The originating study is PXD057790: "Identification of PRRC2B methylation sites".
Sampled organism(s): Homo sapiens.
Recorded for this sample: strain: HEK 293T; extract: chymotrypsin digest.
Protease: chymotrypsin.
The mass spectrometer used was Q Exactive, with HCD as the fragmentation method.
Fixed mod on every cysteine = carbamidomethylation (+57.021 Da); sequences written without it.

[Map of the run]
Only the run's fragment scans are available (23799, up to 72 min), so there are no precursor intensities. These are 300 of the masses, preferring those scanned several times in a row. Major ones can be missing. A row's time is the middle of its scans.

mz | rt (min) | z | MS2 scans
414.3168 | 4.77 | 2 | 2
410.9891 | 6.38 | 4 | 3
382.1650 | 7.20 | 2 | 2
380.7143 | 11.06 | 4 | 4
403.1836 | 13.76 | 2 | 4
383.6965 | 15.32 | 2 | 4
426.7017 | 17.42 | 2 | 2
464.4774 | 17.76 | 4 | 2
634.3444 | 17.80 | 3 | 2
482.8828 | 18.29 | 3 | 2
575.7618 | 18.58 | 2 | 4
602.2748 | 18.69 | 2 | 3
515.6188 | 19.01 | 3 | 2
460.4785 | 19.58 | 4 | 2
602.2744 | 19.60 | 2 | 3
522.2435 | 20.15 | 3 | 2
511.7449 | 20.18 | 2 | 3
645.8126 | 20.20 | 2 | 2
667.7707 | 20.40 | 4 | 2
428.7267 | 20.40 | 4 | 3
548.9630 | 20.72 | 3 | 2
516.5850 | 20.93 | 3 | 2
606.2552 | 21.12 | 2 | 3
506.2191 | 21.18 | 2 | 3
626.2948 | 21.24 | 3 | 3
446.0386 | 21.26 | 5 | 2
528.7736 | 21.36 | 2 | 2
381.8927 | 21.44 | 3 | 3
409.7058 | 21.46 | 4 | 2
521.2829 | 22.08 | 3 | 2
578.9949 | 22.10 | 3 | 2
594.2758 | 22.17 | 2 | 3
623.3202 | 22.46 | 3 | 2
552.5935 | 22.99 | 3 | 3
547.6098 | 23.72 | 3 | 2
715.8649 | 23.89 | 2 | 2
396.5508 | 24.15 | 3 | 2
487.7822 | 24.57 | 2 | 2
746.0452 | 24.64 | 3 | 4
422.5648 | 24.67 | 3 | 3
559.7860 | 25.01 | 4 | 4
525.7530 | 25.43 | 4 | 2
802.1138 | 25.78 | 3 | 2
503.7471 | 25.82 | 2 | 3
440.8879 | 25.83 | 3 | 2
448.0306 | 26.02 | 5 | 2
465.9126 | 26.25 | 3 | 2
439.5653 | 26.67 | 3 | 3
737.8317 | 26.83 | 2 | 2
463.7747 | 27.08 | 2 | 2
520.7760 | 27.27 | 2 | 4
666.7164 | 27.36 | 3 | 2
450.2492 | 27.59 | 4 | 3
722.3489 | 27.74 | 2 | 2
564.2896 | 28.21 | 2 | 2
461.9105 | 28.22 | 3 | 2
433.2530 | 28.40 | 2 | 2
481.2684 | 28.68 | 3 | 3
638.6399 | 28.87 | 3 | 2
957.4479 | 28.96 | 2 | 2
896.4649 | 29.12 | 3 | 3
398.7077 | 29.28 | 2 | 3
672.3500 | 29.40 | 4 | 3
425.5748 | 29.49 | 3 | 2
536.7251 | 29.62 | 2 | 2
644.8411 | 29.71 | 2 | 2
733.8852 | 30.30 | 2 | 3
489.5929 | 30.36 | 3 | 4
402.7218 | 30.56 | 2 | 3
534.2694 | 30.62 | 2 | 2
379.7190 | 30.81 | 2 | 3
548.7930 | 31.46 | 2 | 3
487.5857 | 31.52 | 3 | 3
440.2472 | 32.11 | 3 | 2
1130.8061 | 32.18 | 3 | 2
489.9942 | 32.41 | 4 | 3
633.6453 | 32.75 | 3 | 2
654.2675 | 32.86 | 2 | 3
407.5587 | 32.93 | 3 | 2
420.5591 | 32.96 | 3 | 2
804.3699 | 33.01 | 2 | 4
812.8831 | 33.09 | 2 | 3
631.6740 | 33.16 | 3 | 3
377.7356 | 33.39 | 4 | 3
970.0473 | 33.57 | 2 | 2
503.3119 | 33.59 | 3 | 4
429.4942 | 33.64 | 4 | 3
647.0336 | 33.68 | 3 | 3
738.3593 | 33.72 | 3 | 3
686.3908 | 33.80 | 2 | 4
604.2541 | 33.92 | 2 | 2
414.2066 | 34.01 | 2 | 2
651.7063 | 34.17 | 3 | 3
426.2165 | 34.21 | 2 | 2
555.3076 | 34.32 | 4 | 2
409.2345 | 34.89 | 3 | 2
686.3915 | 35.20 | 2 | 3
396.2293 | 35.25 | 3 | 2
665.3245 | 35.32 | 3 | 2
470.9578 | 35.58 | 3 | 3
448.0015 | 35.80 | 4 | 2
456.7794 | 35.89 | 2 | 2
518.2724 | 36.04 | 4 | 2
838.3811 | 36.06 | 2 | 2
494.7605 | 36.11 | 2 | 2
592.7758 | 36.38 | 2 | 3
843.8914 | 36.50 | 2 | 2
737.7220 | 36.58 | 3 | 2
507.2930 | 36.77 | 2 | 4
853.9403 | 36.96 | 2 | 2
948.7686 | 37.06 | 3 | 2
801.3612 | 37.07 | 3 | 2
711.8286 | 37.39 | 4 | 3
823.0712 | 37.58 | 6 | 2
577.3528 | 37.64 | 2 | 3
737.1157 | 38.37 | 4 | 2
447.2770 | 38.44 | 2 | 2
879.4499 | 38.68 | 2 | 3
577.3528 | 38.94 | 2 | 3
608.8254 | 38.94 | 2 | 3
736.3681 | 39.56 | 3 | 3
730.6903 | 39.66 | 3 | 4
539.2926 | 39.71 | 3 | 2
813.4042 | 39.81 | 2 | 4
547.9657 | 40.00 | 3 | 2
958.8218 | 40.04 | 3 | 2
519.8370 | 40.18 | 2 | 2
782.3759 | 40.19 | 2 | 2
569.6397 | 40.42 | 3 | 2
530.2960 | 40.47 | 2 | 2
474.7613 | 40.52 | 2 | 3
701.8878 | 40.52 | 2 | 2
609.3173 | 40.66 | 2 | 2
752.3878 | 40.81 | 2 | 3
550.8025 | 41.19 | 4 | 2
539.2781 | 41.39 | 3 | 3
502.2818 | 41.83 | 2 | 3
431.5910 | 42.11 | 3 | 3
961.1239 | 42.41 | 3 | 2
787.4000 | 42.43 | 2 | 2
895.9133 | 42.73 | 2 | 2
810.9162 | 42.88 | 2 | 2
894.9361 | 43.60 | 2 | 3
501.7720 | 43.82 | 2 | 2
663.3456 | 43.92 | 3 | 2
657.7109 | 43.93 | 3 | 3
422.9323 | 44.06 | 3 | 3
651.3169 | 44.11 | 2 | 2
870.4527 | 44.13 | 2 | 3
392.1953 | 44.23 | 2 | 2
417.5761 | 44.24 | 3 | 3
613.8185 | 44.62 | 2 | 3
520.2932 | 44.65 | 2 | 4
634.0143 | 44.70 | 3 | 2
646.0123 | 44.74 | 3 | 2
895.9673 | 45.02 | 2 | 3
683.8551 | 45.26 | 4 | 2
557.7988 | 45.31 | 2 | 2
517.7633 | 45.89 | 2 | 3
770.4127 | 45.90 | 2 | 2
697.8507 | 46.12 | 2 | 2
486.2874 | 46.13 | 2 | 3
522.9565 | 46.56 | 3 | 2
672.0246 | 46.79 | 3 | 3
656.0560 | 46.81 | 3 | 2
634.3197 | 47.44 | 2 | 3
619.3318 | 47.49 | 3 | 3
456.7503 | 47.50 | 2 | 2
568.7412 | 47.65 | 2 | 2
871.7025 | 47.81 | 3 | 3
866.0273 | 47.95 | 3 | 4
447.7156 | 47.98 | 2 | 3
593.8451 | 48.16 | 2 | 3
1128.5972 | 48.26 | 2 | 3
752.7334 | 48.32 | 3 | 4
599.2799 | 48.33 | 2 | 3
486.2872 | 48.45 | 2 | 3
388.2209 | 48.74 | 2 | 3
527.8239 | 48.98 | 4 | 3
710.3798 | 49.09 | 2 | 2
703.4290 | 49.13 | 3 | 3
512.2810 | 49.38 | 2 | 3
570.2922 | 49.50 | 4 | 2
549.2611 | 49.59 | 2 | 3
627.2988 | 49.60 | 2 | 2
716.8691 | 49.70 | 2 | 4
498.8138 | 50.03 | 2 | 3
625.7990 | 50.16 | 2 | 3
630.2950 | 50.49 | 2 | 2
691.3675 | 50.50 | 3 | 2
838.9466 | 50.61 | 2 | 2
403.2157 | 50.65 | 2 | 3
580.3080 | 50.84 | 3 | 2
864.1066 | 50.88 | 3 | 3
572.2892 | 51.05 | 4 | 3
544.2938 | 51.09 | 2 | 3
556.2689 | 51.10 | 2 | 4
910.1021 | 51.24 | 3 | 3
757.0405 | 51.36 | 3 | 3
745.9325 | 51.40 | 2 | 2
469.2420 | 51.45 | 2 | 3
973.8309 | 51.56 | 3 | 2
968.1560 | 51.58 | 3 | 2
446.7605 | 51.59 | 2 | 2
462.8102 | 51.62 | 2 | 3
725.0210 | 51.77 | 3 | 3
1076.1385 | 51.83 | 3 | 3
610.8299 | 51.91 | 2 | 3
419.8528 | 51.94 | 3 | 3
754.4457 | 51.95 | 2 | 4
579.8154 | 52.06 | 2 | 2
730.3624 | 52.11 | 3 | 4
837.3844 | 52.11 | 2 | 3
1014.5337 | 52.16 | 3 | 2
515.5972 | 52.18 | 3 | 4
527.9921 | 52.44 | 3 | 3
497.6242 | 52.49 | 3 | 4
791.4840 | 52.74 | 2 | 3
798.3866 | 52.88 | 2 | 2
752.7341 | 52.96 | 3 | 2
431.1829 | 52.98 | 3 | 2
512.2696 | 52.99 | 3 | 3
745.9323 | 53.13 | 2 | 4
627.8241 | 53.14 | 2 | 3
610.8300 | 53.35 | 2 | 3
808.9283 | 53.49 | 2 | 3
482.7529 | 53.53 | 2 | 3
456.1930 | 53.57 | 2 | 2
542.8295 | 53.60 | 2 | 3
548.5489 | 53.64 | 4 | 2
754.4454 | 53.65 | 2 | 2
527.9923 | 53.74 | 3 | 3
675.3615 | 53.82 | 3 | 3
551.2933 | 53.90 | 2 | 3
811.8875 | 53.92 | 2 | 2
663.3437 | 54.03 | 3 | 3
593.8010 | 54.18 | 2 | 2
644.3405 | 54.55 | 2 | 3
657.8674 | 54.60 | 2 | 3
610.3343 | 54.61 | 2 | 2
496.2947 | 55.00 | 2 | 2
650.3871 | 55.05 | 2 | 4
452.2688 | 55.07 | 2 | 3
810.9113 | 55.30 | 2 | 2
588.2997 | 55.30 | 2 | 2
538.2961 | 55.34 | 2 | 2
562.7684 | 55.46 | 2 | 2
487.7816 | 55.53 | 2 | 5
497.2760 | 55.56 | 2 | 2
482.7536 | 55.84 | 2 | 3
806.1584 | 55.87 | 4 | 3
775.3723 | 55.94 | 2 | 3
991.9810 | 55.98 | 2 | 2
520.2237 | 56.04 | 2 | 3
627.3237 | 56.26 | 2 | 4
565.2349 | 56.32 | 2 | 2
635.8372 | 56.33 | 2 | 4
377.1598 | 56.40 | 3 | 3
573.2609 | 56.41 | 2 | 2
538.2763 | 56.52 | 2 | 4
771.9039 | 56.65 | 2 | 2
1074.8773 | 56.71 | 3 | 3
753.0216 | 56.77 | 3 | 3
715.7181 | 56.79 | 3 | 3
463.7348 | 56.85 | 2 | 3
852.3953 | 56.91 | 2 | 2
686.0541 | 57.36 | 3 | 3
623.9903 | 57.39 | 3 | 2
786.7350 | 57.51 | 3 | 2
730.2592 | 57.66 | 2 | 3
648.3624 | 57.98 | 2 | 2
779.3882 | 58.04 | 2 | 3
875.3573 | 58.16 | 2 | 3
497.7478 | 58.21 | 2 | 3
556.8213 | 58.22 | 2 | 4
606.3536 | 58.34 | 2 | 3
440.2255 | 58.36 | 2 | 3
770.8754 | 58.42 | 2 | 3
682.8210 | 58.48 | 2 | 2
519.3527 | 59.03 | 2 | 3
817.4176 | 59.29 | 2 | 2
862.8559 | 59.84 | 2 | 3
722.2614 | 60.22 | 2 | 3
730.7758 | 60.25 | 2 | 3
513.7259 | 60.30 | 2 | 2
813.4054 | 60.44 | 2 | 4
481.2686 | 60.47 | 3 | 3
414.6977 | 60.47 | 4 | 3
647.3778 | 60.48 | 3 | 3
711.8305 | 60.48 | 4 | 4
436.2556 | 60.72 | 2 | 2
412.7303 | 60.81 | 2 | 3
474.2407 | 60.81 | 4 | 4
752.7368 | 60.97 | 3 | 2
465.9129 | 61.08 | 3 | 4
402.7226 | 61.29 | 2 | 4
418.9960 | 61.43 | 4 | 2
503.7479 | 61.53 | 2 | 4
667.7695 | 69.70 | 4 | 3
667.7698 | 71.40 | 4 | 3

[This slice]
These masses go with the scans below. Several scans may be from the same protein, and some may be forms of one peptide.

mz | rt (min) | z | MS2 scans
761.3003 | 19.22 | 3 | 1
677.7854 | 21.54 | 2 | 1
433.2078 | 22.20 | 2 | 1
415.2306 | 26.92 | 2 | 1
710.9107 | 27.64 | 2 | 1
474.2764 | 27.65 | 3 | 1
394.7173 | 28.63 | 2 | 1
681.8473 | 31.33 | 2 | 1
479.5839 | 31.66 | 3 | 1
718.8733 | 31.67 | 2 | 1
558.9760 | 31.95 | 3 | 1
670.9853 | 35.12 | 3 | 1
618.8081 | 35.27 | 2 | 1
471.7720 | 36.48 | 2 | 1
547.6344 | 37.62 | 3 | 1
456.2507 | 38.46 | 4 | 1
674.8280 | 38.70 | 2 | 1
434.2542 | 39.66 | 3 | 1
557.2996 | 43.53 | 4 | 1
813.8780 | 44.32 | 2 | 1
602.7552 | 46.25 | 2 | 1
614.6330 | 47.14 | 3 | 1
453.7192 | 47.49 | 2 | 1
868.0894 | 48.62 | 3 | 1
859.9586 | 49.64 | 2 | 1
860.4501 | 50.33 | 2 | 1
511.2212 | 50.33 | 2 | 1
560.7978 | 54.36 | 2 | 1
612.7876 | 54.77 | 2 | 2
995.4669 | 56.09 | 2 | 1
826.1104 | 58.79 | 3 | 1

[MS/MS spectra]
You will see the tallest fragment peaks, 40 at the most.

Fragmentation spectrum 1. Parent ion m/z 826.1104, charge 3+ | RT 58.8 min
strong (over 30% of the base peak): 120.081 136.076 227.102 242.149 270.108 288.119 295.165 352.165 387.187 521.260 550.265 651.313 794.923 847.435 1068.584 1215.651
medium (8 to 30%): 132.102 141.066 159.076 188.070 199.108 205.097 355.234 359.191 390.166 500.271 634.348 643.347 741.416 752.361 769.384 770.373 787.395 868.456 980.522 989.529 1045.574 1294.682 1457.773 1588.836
Call: GTEVIQLFPEKGNMGKILPEYL
ID confidence: strong
Other candidates: none close
Protein: Apoptosis-inducing factor 1, mitochondrial (AIFM1, O95831)
Identified fragments: y4 at 521.260 | Imm-Y at 136.076 | b3 at 288.119 | b4 at 387.187 | b3-18 at 270.108 | y2 at 295.165 | int PE at 227.102 | y14^2 at 794.923 | Imm-F at 120.081 | int IQ at 242.149 | y1 at 132.102 | b2-18 at 141.066 | y15^2 at 868.456 | int PEY at 390.166 | b2 at 159.076 | b5 at 500.271 | y5 at 634.348 | a4 at 359.191 | b7 at 741.416 | int PE-28 at 199.108 | y14 at 1588.836 | y17-17^2 at 980.522 | y18^2 at 1045.574 | int IQL at 355.234

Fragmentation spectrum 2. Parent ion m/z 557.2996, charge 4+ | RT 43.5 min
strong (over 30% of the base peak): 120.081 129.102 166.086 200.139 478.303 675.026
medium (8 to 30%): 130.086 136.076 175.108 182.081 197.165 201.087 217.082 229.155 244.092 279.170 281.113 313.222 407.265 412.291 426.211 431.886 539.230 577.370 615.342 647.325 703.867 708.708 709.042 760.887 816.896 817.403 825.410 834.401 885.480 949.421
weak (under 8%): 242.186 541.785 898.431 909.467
Call: KIIKDGEQHEDLNEVAKLF
ID confidence: very strong
Other candidates: none close
Protein: Apoptosis-inducing factor 1, mitochondrial (AIFM1, O95831)
Identified fragments: Imm-F at 120.081 | y1 at 166.086 | y4 at 478.303 | int AK at 200.139 | b11^2 at 647.325 | b13^2 at 760.887 | b14^2 at 825.410 | b12^2 at 703.867 | b11^3 at 431.886 | b14-17^2 13C at 817.403 | y5 at 577.370 | b14-17^2 at 816.896 | y3 at 407.265 | y2 at 279.170 | int AKL at 313.222 | int VAKL at 412.291 | int NE at 244.092 | b2 at 242.186

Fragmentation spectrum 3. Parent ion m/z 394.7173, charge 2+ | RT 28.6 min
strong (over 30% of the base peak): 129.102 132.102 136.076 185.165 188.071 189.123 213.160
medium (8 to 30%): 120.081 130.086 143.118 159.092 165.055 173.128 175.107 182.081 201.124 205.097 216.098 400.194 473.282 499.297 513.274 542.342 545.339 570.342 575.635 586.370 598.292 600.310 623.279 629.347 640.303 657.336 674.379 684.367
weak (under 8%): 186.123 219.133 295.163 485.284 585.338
Call: NERISGL
ID confidence: very strong
Other candidates: none close
Protein: Apoptosis-inducing factor 1, mitochondrial (AIFM1, O95831)
Identified fragments: y1 at 132.102 | y2 at 189.123 | b6 at 657.336 | y5 at 545.339 | b3 at 400.194 | y6 at 674.379 | b6-17 at 640.303 | b5 at 600.310 | a2 at 216.098 | b4 at 513.274 | a4 at 485.284

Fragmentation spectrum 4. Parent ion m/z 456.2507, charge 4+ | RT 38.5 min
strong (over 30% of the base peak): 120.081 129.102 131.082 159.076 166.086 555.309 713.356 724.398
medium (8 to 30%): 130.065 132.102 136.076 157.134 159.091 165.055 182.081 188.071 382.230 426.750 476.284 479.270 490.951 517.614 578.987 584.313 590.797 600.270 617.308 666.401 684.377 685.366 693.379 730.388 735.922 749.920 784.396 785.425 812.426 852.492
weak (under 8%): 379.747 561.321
Call: SAIDRAGAEVKSRTTLF
ID confidence: very strong
Other candidates: none close
Protein: Apoptosis-inducing factor 1, mitochondrial (AIFM1, O95831)
Identified fragments: a2 at 131.082 | y15^3 at 555.309 | Imm-F at 120.081 | y1 at 166.086 | y6 at 724.398 | b2 at 159.076 | y7 at 852.492 | y16^3 at 578.987 | y8^2 at 476.284 | y14^3 at 517.614 | y7^2 at 426.750 | b12-18^2 at 584.313 | y13^3 at 479.270

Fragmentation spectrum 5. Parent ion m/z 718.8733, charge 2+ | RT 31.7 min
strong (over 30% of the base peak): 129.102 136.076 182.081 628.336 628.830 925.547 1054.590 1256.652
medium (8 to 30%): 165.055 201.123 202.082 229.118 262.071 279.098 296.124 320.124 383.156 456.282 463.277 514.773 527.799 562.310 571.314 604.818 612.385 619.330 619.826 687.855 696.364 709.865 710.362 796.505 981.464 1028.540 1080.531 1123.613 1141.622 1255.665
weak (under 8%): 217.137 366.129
Call: LDKVRALEESNY
ID confidence: very strong
Other candidates: none close
Protein: Keratin, type I cytoskeletal 10 (KRT10, P13645) (or a close relative), a common contaminant
Identified fragments: Imm-Y at 136.076 | b9 at 1054.590 | b8 at 925.547 | y1 at 182.081 | b11^2 at 628.336 | y2 at 296.124 | b7 at 796.505 | b10 at 1141.622 | int SN at 202.082 | b11-17^2 at 619.826 | y2-17 at 279.098 | precursor-17^2 at 710.362 | b11 at 1255.665 | b9^2 at 527.799 | b10-18 at 1123.613 | b10^2 at 571.314 | a2 at 201.123 | b2 at 229.118 | b11-18^2 at 619.330 | y8 at 981.464 | y3 at 383.156 | y9 at 1080.531 | b4 at 456.282 | b5 at 612.385 | y10^2 at 604.818 | b10-18^2 at 562.310 | b8^2 at 463.277 | precursor-18^2 at 709.865 | y3-17 at 366.129

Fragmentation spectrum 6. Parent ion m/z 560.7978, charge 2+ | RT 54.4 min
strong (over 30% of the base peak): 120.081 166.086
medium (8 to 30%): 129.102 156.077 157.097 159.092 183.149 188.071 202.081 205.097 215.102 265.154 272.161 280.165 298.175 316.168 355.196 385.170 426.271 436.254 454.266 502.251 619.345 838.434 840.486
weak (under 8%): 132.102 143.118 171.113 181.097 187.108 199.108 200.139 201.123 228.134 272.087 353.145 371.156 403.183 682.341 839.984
Call: VDSSLPTVGVF
ID confidence: strong
Other candidates: none close
Protein: Apoptosis-inducing factor 1, mitochondrial (AIFM1, O95831)
Identified fragments: y1 at 166.086 | Imm-F at 120.081 | int VG-28 at 129.102 | y6 at 619.345 | int PTVG at 355.196 | int PTVGV at 454.266 | int VG at 157.097 | b2 at 215.102 | int SLP-18 at 280.165 | y2 at 265.154 | b9-18 at 838.434 | int SLP at 298.175 | b5 at 502.251 | int PT at 199.108 | b7-18 at 682.341 | int SL at 201.123 | a2 at 187.108 | b4-18 at 371.156 | int PT-18 at 181.097 | int DSSL at 403.183 | int PT-28 at 171.113

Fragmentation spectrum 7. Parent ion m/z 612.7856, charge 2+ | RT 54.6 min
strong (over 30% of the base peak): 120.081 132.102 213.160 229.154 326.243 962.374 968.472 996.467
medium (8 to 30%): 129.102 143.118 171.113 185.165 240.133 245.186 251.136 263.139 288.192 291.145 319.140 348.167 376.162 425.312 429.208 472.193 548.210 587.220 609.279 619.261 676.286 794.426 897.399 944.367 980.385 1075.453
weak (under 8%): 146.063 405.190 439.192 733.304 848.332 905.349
Call: GGGFGGGFGGDGGLL
ID confidence: strong
Other candidates: none close
Protein: Keratin, type I cytoskeletal 10 (KRT10, P13645) (or a close relative), a common contaminant
Identified fragments: y1 at 132.102 | b13-18 at 962.374 | Imm-F at 120.081 | b13 at 980.385 | y2 at 245.186 | b8-18 at 619.261 | a4 at 291.145 | b14-18 at 1075.453 | b7-18 at 472.193 | a5 at 348.167 | int GL-28 at 143.118 | int GL at 171.113 | b5 at 376.162 | b4 at 319.140 | b9-18 at 676.286 | b10-18 at 733.304 | b12-18 at 905.349 | b11-18 at 848.332

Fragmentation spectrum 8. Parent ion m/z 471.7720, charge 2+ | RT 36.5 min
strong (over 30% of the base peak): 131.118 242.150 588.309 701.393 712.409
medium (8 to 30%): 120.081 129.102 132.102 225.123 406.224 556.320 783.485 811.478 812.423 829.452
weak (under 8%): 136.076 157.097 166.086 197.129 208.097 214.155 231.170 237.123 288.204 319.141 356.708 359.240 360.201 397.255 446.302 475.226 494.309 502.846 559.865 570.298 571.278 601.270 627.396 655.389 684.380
Call: LQIDNARL
ID confidence: strong
Other candidates: none close
Protein: Keratin, type I cytoskeletal 10 (KRT10, P13645) (or a close relative), a common contaminant
Identified fragments: y6 at 701.393 | y5 at 588.309 | b2 at 242.150 | b2-17 at 225.123 | b7^2 at 406.224 | y7-17 at 812.423 | y1 at 132.102 | y7 at 829.452 | a2 at 214.155 | y5-17 at 571.278 | y3 at 359.240 | y2 at 288.204 | y5-18 at 570.298

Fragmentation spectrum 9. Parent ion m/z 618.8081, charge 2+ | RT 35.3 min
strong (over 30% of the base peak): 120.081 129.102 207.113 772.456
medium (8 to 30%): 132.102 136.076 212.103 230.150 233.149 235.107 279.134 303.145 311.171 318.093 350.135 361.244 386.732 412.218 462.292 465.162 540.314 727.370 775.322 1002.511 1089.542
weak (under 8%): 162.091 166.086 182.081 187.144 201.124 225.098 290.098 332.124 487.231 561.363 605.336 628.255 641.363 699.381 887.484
Call: FSDDPNVTKTL
ID confidence: very strong
Other candidates: none close
Protein: Apoptosis-inducing factor 1, mitochondrial (AIFM1, O95831)
Identified fragments: Imm-F at 120.081 | y7 at 772.456 | a2 at 207.113 | b2 at 235.107 | y4 at 462.292 | y2 at 233.149 | b4 at 465.162 | y10 at 1089.542 | int TK at 230.150 | y9 at 1002.511 | y3 at 361.244 | int PNV at 311.171 | int PN at 212.103 | int PNVTK at 540.314 | y7^2 at 386.732 | b3 at 350.135 | y1 at 132.102 | int PNVT at 412.218 | int SDD at 318.093 | b7 at 775.322 | b3-18 at 332.124 | int PNVTKT at 641.363 | y8 at 887.484 | int VT at 201.124 | y5 at 561.363

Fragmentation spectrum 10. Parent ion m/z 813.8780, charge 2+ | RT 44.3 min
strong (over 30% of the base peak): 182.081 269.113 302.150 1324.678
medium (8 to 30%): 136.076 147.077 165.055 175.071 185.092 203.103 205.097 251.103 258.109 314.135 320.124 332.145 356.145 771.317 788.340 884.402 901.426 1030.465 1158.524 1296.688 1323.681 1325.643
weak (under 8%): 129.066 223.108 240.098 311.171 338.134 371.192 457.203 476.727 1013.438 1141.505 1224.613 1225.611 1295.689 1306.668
Call: TTEIDNNIEQISSY
ID confidence: very strong
Other candidates: none close
Protein: Keratin, type I cytoskeletal 10 (KRT10, P13645) (or a close relative), a common contaminant
Identified fragments: y1 at 182.081 | y2 at 269.113 | int SS at 175.071 | b8 at 901.426 | Imm-Y at 136.076 | y3 at 356.145 | b3 at 332.145 | b7-17 at 771.317 | b7 at 788.340 | b3-18 at 314.135 | int EQ at 258.109 | b10 at 1158.524 | b8-17 at 884.402 | b2-18 at 185.092 | int SS-28 at 147.077 | b9 at 1030.465 | y2-18 at 251.103 | b2 at 203.103 | int IEQ at 371.192 | int EQ-18 at 240.098 | b10-17 at 1141.505 | int IDNN at 457.203 | y3-18 at 338.134 | b9-17 at 1013.438

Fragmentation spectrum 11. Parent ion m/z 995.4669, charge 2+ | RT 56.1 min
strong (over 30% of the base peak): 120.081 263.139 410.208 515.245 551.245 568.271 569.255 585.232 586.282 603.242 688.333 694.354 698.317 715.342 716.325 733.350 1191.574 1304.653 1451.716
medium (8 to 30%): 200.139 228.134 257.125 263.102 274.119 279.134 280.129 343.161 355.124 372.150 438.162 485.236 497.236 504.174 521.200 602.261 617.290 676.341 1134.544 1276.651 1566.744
Call: NLDLTHPVEDGIFDSGNF
ID confidence: very strong
Other candidates: none close
Protein: Ribosomal protein eL22-like (RPL22L1, Q6P5R6)
Identified fragments: b12 at 1304.653 | Imm-F at 120.081 | b11 at 1191.574 | b6 at 694.354 | b13 at 1451.716 | y2-17 at 263.102 | a12 at 1276.651 | b14 at 1566.744 | y2 at 280.129 | a2 at 200.139 | b2 at 228.134 | b10 at 1134.544 | b3 at 343.161 | y5-18 at 521.200 | b6-18 at 676.341

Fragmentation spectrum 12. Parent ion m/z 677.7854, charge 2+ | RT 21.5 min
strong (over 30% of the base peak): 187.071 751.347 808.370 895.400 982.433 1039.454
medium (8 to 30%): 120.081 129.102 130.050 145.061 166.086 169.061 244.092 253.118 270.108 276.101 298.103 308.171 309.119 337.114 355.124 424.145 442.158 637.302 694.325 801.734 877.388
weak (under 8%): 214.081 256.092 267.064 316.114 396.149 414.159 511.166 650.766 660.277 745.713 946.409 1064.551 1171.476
Call: EGEGSSGGGGRGGGSF
ID confidence: very strong
Other candidates: none close
Protein: Keratin, type I cytoskeletal 10 (KRT10, P13645) (or a close relative), a common contaminant
Identified fragments: y10 at 808.370 | y11 at 895.400 | y13 at 1039.454 | b2 at 187.071 | y9 at 751.347 | y12 at 982.433 | b4-18 at 355.124 | y8 at 694.325 | b3-18 at 298.103 | b2-18 at 169.061 | y1 at 166.086 | b5-18 at 442.158 | y7 at 637.302 | y2 at 253.118 | y11-18 at 877.388 | int GS at 145.061 | Imm-F at 120.081 | int GEG at 244.092 | b3 at 316.114 | b15-18 at 1171.476

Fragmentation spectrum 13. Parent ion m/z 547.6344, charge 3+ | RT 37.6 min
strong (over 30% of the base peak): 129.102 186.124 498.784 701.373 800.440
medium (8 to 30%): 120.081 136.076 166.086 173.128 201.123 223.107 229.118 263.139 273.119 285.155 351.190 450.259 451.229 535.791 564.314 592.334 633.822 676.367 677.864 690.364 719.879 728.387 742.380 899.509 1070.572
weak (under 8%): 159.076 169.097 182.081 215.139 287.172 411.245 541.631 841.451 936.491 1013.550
Call: GKTGNLGNVVHIERF
ID confidence: very strong
Other candidates: none close
Protein: Ribosomal protein eL22-like (RPL22L1, Q6P5R6)
Identified fragments: y5 at 701.373 | b2 at 186.124 | y6 at 800.440 | y7 at 899.509 | y4 at 564.314 | y13^2 at 728.387 | y9 at 1070.572 | y5^2 at 351.190 | Imm-F at 120.081 | y7^2 at 450.259 | y12^2 at 677.864 | int TGN at 273.119 | y1 at 166.086 | y3 at 451.229 | y10^2 at 592.334 | y9^2 at 535.791 | b8 at 742.380 | y13-17^2 at 719.879 | int GNL at 285.155 | b2-17 at 169.097 | b9 at 841.451 | precursor-18^3 at 541.631 | int TG at 159.076 | y8 at 1013.550 | b3 at 287.172

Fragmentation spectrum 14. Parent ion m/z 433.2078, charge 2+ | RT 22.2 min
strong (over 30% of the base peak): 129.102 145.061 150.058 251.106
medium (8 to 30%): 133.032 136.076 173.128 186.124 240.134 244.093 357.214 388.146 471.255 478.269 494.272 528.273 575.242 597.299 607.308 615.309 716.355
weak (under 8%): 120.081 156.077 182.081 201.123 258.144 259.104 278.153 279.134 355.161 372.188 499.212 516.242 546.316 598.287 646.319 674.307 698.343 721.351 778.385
Call: SGNEKVTM
ID confidence: very strong
Other candidates: none close
Protein: Keratin, type I cytoskeletal 10 (KRT10, P13645) (or a close relative), a common contaminant
Identified fragments: y1 at 150.058 | y2 at 251.106 | b2 at 145.061 | b6 at 615.309 | b7 at 716.355 | b4 at 388.146 | int NEKV at 471.255 | y4 at 478.269 | int VT-28 at 173.128 | b6-18 at 597.299 | int EK-18 at 240.134 | int EKV at 357.214 | int NE at 244.093 | y5 at 607.308 | y6 at 721.351 | b5 at 516.242 | int VT at 201.123 | b7-18 at 698.343 | int EK at 258.144 | b3 at 259.104 | b5-17 at 499.212 | b6-17 at 598.287 | int NEK at 372.188

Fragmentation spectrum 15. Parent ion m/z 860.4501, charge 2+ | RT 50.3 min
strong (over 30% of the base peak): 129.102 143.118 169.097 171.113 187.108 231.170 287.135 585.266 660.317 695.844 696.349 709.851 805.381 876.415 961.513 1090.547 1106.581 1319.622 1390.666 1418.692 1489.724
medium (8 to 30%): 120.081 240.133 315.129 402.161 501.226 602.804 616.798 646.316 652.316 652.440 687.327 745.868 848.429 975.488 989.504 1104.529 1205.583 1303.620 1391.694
Call: VSAQDLPHIEN(deam)GGVAVL
ID confidence: very strong
Other candidates: none close
Protein: Apoptosis-inducing factor 1, mitochondrial (AIFM1, O95831)
Identified fragments: b15 at 1489.724 | int VA at 171.113 | y2 at 231.170 | b13 at 1319.622 | int VA-28 at 143.118 | b14 at 1418.692 | b13^2 at 660.317 | b10 at 1090.547 | b2 at 187.108 | y11 at 1106.581 | b14^2 at 709.851 | b2-18 at 169.097 | int SAQ at 287.135 | b9 at 961.513 | b8 at 848.429 | b3-18 at 240.133 | int SAQD at 402.161 | b5 at 501.226 | int AQD at 315.129 | b11 at 1205.583

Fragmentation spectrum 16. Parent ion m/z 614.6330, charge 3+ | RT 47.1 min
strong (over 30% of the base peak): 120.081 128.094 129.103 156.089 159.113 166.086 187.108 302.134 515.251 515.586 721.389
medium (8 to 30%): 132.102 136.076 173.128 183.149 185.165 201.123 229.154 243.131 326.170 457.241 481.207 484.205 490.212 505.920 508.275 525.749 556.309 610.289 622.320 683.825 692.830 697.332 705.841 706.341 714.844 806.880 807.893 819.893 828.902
Call: no peptide assigned

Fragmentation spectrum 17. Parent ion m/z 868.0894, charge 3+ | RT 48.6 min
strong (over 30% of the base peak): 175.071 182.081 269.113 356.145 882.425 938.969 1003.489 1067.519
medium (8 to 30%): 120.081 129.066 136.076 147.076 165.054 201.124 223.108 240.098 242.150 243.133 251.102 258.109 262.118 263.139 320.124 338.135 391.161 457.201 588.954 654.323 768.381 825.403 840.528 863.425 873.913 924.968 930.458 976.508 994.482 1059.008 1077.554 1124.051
Relative to scan 10, the neutral mass is about 975.50 Da heavier. The peaks in common include scan 10's y1, y2 and y3.
Call: FNEKSKELTTEIDNNIEQISSY
ID confidence: very strong
Other candidates: none close
Protein: Keratin, type I cytoskeletal 10 (KRT10, P13645) (or a close relative), a common contaminant
Identified fragments: y1 at 182.081 | b15^2 at 882.425 | y2 at 269.113 | b17^2 at 1003.489 | b16^2 at 938.969 | int SS at 175.071 | y3 at 356.145 | Imm-Y at 136.076 | Imm-F at 120.081 | int EQ-18 at 240.098 | b14^2 at 825.403 | b15-17^2 at 873.913 | b2 at 262.118 | int SS-28 at 147.076 | int EQ at 258.109 | b18-17^2 at 1059.008 | b8 at 976.508 | y2-18 at 251.102 | y3-18 at 338.135 | b16-17^2 at 930.458 | b13^2 at 768.381 | b19^2 at 1124.051 | b9 at 1077.554 | b3 at 391.161 | b7 at 863.425 | b17-18^2 at 994.482 | int IDNN at 457.201 | int IS at 201.124 | int QI at 242.150 | b11^2 at 654.323 | int EL at 243.133

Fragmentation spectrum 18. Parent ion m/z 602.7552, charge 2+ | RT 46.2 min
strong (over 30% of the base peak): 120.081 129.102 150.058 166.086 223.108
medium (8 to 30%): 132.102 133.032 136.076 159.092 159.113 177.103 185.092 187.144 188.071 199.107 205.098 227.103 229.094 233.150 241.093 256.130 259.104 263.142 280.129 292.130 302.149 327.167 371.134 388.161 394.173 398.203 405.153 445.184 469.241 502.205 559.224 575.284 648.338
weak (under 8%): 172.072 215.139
Call: GGGSFGGGSFGGGGF
ID confidence: strong
Other candidates: none close
Protein: Keratin, type I cytoskeletal 10 (KRT10, P13645) (or a close relative), a common contaminant
Identified fragments: Imm-F at 120.081 | y1 at 166.086 | y2 at 223.108 | y2-18 at 205.098 | int GSF at 292.130 | int GGGG at 229.094 | b5-18 at 388.161 | b6-18 at 445.184 | y3 at 280.129 | b4 at 259.104 | y5 at 394.173 | b8-18 at 559.224 | b7-18 at 502.205 | b4-18 at 241.093 | b3 at 172.072

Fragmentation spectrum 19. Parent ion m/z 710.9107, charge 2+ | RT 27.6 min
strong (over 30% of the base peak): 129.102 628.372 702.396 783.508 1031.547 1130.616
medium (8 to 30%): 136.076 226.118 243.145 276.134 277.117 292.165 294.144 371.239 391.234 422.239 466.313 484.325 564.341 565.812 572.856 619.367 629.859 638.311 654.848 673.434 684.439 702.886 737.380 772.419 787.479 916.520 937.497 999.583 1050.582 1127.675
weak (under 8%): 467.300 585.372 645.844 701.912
Call: KNKITVVSEKQF
ID confidence: very strong
Other candidates: none close
Protein: Ribosomal protein eL22-like (RPL22L1, Q6P5R6)
Identified fragments: b11^2 at 628.372 | precursor-17^2 at 702.396 | b7 at 783.508 | y2-18 at 276.134 | b10 at 1127.675 | b9 at 999.583 | y2-17 at 277.117 | y2 at 294.144 | y8 at 937.497 | b11-18^2 at 619.367 | y5 at 638.311 | b2 at 243.145 | b6 at 684.439 | y3 at 422.239 | y6 at 737.380 | b10^2 at 564.341 | b4-18 at 466.313 | b4 at 484.325 | b3 at 371.239 | b2-17 at 226.118 | y9 at 1050.582 | b4-17 at 467.300 | b5 at 585.372
Further peaks fit a co-eluting peptide: YKVDENGKISRL [z=2] - b2 at 292.165 | b3 at 391.234 | y6 at 673.434 | y7 at 787.479 | y8 at 916.520 | y9 at 1031.547 | y10 at 1130.616

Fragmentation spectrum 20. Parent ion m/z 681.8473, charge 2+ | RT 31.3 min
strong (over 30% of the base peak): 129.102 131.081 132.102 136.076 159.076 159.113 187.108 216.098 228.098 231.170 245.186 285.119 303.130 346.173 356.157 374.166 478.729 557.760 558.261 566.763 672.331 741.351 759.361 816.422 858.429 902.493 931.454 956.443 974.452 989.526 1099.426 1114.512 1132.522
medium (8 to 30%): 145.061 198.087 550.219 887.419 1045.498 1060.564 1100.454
Call: ASSGASGGKIDNSVL
ID confidence: very strong
Other candidates: none close
Protein: Apoptosis-inducing factor 1, mitochondrial (AIFM1, O95831)
Identified fragments: y10 at 989.526 | b13-18 at 1114.512 | b13 at 1132.522 | b4-18 at 285.119 | b13-18^2 13C at 558.261 | b13-18^2 at 557.760 | b3-18 at 228.098 | b4 at 303.130 | y9 at 902.493 | b2 at 159.076 | y2 at 231.170 | b5 at 374.166 | y1 at 132.102 | b13^2 at 566.763 | int SGA at 216.098 | b5-18 at 356.157 | b11 at 931.454 | int SV at 187.108 | int SV-28 at 159.113 | a5 at 346.173 | b10 at 816.422 | a2 at 131.081 | b12 at 1045.498 | y11 at 1060.564 | int SGA-18 at 198.087 | int SG at 145.061

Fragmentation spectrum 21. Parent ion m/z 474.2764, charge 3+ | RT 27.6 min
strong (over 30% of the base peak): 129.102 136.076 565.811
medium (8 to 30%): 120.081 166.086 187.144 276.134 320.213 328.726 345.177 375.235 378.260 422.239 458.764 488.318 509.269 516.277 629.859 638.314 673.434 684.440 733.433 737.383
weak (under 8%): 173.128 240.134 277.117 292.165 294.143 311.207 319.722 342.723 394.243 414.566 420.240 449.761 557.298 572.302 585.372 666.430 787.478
The same neutral mass as scan 19, at another charge and at about the same time. Recurring here: scan 19's b5, b6, y2, y3, y5 and y6.
Call: KNKITVVSEKQF
ID confidence: very strong
Other candidates: none close
Protein: Ribosomal protein eL22-like (RPL22L1, Q6P5R6)
Identified fragments: y5 at 638.314 | Imm-F at 120.081 | y6 at 737.383 | b6 at 684.440 | y1 at 166.086 | int SEK at 345.177 | y3 at 422.239 | y2-18 at 276.134 | b5 at 585.372 | y2 at 294.143 | y2-17 at 277.117 | b6-18 at 666.430 | b6^2 at 342.723
Further peaks fit a co-eluting peptide: YKVDENGKISRL [z=3] - b2 at 292.165 | y3 at 375.235 | y4 at 488.318 | y6 at 673.434 | y7 at 787.478

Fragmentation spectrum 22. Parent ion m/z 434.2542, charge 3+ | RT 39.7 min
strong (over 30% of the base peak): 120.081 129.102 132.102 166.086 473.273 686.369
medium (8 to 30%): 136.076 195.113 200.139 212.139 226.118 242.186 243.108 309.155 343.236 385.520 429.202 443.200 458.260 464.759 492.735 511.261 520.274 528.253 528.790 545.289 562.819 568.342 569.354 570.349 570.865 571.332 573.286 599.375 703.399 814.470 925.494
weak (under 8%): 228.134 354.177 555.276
Call: KTIDDLKNQIL
ID confidence: very strong
Other candidates: none close
Protein: Keratin, type I cytoskeletal 10 (KRT10, P13645) (or a close relative), a common contaminant
Identified fragments: y1 at 132.102 | b6 at 686.369 | b5 at 573.286 | b9-17^2 at 520.274 | b9^2 at 528.790 | b2-18 at 212.139 | b7 at 814.470 | b8^2 at 464.759 | b3 at 343.236 | b4 at 458.260 | a5 at 545.289 | b5-18 at 555.276

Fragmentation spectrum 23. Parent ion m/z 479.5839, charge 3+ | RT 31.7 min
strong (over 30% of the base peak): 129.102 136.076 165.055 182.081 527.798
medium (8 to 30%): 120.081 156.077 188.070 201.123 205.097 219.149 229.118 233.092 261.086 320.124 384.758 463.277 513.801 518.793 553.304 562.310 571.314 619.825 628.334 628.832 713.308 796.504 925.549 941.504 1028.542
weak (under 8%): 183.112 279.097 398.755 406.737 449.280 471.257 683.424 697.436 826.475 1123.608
The same neutral mass as scan 5, at another charge and at about the same time. Shared peaks include scan 5's b2, b7, b8, b8^2, b9^2, b10^2, b11^2 and y1.
Call: LDKVRALEESNY
ID confidence: very strong
Other candidates: none close
Protein: Keratin, type I cytoskeletal 10 (KRT10, P13645) (or a close relative), a common contaminant
Identified fragments: Imm-Y at 136.076 | y1 at 182.081 | b9^2 at 527.798 | b8^2 at 463.277 | b10-18^2 at 562.310 | b2 at 229.118 | b10^2 at 571.314 | a2 at 201.123 | b11^2 13C at 628.832 | b8 at 925.549 | b9-18^2 at 518.793 | b11-17^2 at 619.825 | b11^2 at 628.334 | b7 at 796.504 | b10-18 at 1123.608 | b7^2 at 398.755 | b6 at 683.424 | y2-17 at 279.097

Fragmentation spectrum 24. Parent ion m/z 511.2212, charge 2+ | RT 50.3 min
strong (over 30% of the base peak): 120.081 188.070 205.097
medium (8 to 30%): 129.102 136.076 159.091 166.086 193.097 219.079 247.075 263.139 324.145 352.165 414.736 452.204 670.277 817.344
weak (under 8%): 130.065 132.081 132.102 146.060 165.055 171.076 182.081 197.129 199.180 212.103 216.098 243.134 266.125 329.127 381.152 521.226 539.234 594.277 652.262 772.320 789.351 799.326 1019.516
Call: WHQSMFW
ID confidence: strong
Other candidates: none close
Protein: Apoptosis-inducing factor 1, mitochondrial (AIFM1, O95831)
Identified fragments: Imm-F at 120.081 | y1 at 205.097 | Imm-W at 159.091 | b2 at 324.145 | y2 at 352.165 | b5 at 670.277 | int SM at 219.079 | b3 at 452.204 | b6 at 817.344 | b4 at 539.234 | int HQ at 266.125 | b5-18 at 652.262 | int QS at 216.098 | a6 at 789.351 | b4-18 at 521.226 | b6-18 at 799.326

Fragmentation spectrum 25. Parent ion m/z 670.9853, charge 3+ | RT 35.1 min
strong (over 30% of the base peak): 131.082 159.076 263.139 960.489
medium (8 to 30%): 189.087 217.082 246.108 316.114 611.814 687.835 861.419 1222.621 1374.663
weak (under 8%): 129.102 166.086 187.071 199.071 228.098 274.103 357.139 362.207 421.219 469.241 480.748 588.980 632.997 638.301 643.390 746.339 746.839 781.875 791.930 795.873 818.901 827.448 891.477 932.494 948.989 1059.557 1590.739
Call: SASEGEEVPQDKAPSHVPF
ID confidence: strong
Other candidates: none close
Protein: Apoptosis-inducing factor 1, mitochondrial (AIFM1, O95831)
Identified fragments: y2 at 263.139 | a2 at 131.082 | b2 at 159.076 | y11 at 1222.621 | int SE at 217.082 | y11^2 at 611.814 | int EGE at 316.114 | int SE-28 at 189.087 | b3 at 246.108 | b3-18 at 228.098 | int EG at 187.071 | b4-18 at 357.139 | y15^2 at 818.901 | int SE-18 at 199.071 | int PSHV at 421.219 | int PQDK at 469.241 | y1 at 166.086 | int SEG at 274.103 | y3 at 362.207 | y14-17^2 at 781.875

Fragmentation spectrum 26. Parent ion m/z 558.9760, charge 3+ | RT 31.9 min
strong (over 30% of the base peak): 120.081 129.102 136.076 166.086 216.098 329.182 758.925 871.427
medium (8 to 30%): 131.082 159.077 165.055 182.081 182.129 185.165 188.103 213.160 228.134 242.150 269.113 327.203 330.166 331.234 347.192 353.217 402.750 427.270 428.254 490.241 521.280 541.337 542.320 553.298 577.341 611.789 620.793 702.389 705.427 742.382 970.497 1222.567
Against scan 4, this peptide measures about 147.07 Da lighter. Recurring here: scan 4's b2. Shifted by that mass, divided by the ion's charge: scan 4's y7 to 705.427 (y6 here), y7^2 to 353.217 (y6^2 here), y8^2 to 402.750 (y7^2 here).
Call: SAIDRAGAEVKSRTTL
ID confidence: strong
Other candidates: none close
Protein: Apoptosis-inducing factor 1, mitochondrial (AIFM1, O95831)
Identified fragments: b9 at 871.427 | y14^2 at 758.925 | y6 at 705.427 | int AEVK at 428.254 | a2 at 131.082 | y7^2 at 402.750 | y13^2 at 702.389 | b2 at 159.077 | b10 at 970.497 | b8 at 742.382 | y6^2 at 353.217 | precursor-17^3 at 553.298

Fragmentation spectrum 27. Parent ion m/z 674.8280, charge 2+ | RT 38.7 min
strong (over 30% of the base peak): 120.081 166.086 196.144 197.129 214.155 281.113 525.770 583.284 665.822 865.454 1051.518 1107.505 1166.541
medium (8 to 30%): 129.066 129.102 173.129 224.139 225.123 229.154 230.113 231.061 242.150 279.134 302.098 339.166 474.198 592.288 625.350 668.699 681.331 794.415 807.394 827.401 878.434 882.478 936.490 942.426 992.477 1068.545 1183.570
Call: QIDNARLAADDF
ID confidence: very strong
Other candidates: none close
Protein: Keratin, type I cytoskeletal 10 (KRT10, P13645) (or a close relative), a common contaminant
Identified fragments: precursor-18^2 at 665.822 | y10 at 1107.505 | Imm-F at 120.081 | y1 at 166.086 | a2 at 214.155 | b11-18^2 at 583.284 | b11-17 at 1166.541 | y2 at 281.113 | b10-17 at 1051.518 | b10-18^2 at 525.770 | b8-17 at 865.454 | b9-17 at 936.490 | int DD at 231.061 | b6-17 at 681.331 | y9 at 992.477 | int ADD at 302.098 | b7-17 at 794.415 | b2-18 at 224.139 | b2 at 242.150 | b11^2 at 592.288 | b10 at 1068.545 | y8 at 878.434 | b8 at 882.478 | b3-18 at 339.166 | y7 at 807.394 | b11 at 1183.570 | b2-17 at 225.123

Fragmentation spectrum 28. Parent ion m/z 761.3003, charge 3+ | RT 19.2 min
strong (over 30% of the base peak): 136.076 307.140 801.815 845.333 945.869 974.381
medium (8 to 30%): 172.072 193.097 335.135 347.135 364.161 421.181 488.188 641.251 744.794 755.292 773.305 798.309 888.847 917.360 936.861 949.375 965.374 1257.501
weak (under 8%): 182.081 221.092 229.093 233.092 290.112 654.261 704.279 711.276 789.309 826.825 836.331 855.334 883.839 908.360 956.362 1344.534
Call: GGGYGGGSSGGGSSGGGHGGGHGGSSGGGY
ID confidence: very strong
Other candidates: none close
Protein: Keratin, type I cytoskeletal 10 (KRT10, P13645) (or a close relative), a common contaminant
Identified fragments: Imm-Y at 136.076 | y26^2 at 974.381 | a4 at 307.140 | y25^2 at 945.869 | y22^2 at 845.333 | y21^2 at 801.815 | y24^2 at 917.360 | b26^2 at 965.374 | y12 at 949.375 | y20^2 at 773.305 | y23^2 at 888.847 | b3 at 172.072 | y16 at 1257.501 | b4 at 335.135 | precursor-18^3 at 755.292 | y8 at 641.251 | y19^2 at 744.794 | y25-18^2 at 936.861 | b7-18 at 488.188 | b26-18^2 at 956.362 | y1 at 182.081 | y22-18^2 at 836.331 | y17 at 1344.534 | y2-18 at 221.092 | y24-18^2 at 908.360 | y27^3 at 704.279

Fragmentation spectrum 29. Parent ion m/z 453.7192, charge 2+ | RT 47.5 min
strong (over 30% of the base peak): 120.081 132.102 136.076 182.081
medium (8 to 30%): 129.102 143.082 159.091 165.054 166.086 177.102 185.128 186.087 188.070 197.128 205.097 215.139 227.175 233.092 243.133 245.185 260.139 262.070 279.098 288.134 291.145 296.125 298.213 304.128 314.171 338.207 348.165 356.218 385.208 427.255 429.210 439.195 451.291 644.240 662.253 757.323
Against scan 7, this peptide measures about 318.13 Da lighter. Shared peaks include scan 7's y1 and y2. Shifted by that mass: that scan's b13 to 662.253 (b9 here).
Call: GGGFGGDGGLL
ID confidence: weak
Other candidates: none close
Protein: Keratin, type I cytoskeletal 10 (KRT10, P13645) (or a close relative), a common contaminant, if the peptide is right
Identified fragments: y1 at 132.102 | Imm-F at 120.081 | b9-18 at 644.240 | b10-18 at 757.323 | y2-18 at 227.175 | y2 at 245.185 | b9 at 662.253

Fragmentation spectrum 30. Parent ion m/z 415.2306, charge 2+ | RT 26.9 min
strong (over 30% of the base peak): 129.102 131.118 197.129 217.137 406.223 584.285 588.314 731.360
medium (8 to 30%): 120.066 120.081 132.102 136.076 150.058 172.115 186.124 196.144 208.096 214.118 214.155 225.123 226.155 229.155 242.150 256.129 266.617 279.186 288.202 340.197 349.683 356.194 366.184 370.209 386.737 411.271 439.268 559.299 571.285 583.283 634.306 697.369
Relative to scan 8, the neutral mass is about 113.08 Da lighter. Shared peaks include scan 8's y1, y2 and y5. Moved by the same mass, divided by the ion's charge: that scan's b7^2 to 349.683 (b6^2 here).
Call: QIDNARL
ID confidence: moderate
Other candidates: none close
Protein: Keratin, type I cytoskeletal 10 (KRT10, P13645) (or a close relative), a common contaminant, if the peptide is right
Identified fragments: y5 at 588.314 | precursor-18^2 at 406.223 | b2 at 242.150 | b2-17 at 225.123 | b6^2 at 349.683 | y1 at 132.102 | a2 at 214.155 | y5-17 at 571.285 | y2 at 288.202

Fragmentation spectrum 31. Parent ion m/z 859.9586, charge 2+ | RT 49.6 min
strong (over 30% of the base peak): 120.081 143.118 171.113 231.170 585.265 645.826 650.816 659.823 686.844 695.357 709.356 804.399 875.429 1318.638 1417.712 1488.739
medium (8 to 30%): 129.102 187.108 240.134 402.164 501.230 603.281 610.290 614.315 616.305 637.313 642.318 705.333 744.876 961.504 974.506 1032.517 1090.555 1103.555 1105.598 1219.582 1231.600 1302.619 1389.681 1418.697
Compared with scan 15, the neutral mass is about 0.98 Da lighter. Recurring here: scan 15's b2, b5, b9, b10 and y2. Moved by the same mass, divided by the ion's charge: that scan's b13 to 1318.638, b13^2 to 659.823, b14 to 1417.712, b14^2 to 709.356, b15 to 1488.739.
Call: VSAQDLPHIENGGVAVL
ID confidence: very strong
Other candidates: none close
Protein: Apoptosis-inducing factor 1, mitochondrial (AIFM1, O95831)
Identified fragments: b13^2 at 659.823 | b13 at 1318.638 | b15 at 1488.739 | int VA at 171.113 | b14 at 1417.712 | y2 at 231.170 | b14^2 at 709.356 | int VA-28 at 143.118 | b13-18^2 at 650.816 | b15^2 at 744.876 | b9 at 961.504 | b5 at 501.230 | b3-18 at 240.134 | b10 at 1090.555 | b6 at 614.315 | int SAQD at 402.164 | b2 at 187.108 | y11 at 1105.598

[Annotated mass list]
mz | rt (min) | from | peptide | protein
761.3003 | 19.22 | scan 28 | GGGYGGGSSGGGSSGGGHGGGHGGSSGGGY | KRT10 (or a close relative), a contaminant
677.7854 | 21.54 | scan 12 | EGEGSSGGGGRGGGSF | KRT10 (or a close relative), a contaminant
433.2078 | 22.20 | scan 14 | SGNEKVTM | KRT10 (or a close relative), a contaminant
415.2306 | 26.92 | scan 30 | QIDNARL (uncertain) | KRT10 (or a close relative), a contaminant, if the peptide is right
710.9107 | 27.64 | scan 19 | KNKITVVSEKQF | RPL22L1
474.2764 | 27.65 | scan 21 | KNKITVVSEKQF | RPL22L1
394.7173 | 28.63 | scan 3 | NERISGL | AIFM1
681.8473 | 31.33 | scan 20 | ASSGASGGKIDNSVL | AIFM1
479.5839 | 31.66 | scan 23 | LDKVRALEESNY | KRT10 (or a close relative), a contaminant
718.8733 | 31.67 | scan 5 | LDKVRALEESNY | KRT10 (or a close relative), a contaminant
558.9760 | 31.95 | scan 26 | SAIDRAGAEVKSRTTL | AIFM1
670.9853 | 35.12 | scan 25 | SASEGEEVPQDKAPSHVPF | AIFM1
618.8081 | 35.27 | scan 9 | FSDDPNVTKTL | AIFM1
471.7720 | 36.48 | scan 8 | LQIDNARL | KRT10 (or a close relative), a contaminant
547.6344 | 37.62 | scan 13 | GKTGNLGNVVHIERF | RPL22L1
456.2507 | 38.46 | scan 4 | SAIDRAGAEVKSRTTLF | AIFM1
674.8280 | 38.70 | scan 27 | QIDNARLAADDF | KRT10 (or a close relative), a contaminant
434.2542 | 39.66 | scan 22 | KTIDDLKNQIL | KRT10 (or a close relative), a contaminant
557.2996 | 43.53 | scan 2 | KIIKDGEQHEDLNEVAKLF | AIFM1
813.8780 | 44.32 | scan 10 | TTEIDNNIEQISSY | KRT10 (or a close relative), a contaminant
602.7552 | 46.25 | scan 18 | GGGSFGGGSFGGGGF | KRT10 (or a close relative), a contaminant
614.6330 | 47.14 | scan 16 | no label | -
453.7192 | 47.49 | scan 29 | GGGFGGDGGLL (uncertain) | KRT10 (or a close relative), a contaminant, if the peptide is right
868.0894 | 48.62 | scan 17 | FNEKSKELTTEIDNNIEQISSY | KRT10 (or a close relative), a contaminant
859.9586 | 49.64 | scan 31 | VSAQDLPHIENGGVAVL | AIFM1
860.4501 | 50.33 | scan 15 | VSAQDLPHIEN(deam)GGVAVL | AIFM1
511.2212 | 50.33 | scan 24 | WHQSMFW | AIFM1
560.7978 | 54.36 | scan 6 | VDSSLPTVGVF | AIFM1
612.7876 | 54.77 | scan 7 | GGGFGGGFGGDGGLL | KRT10 (or a close relative), a contaminant
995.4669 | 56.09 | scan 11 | NLDLTHPVEDGIFDSGNF | RPL22L1
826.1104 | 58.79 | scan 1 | GTEVIQLFPEKGNMGKILPEYL | AIFM1

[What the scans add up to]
- Scans 1, 2, 3, 4, 6, 9, 15, 20, 24, 25, 26 and 31: 11 peptides of Apoptosis-inducing factor 1, mitochondrial (AIFM1, O95831). These scans cover residues 55-69, 96-102, 116-134, 181-191, 212-228, 268-284, 327-348, 477-483, 498-508 and 590-608 of its 613 residues.
- Scans 5, 7, 8, 10, 12, 14, 17, 18, 22, 23, 27 and 28: 11 peptides of Keratin, type I cytoskeletal 10 (KRT10, P13645), a common contaminant. These scans cover residues 108-122, 128-150, 161-172, 201-211, 222-234, 340-361 and 454-499 of its 584 residues. 3 of the peptides could also come from a close relative. Scans 29 and 30 may belong here too.
- Scans 11, 13, 19 and 21: 3 peptides of Ribosomal protein eL22-like (RPL22L1, Q6P5R6). These scans cover residues 17-34 and 46-72 of its 122 residues.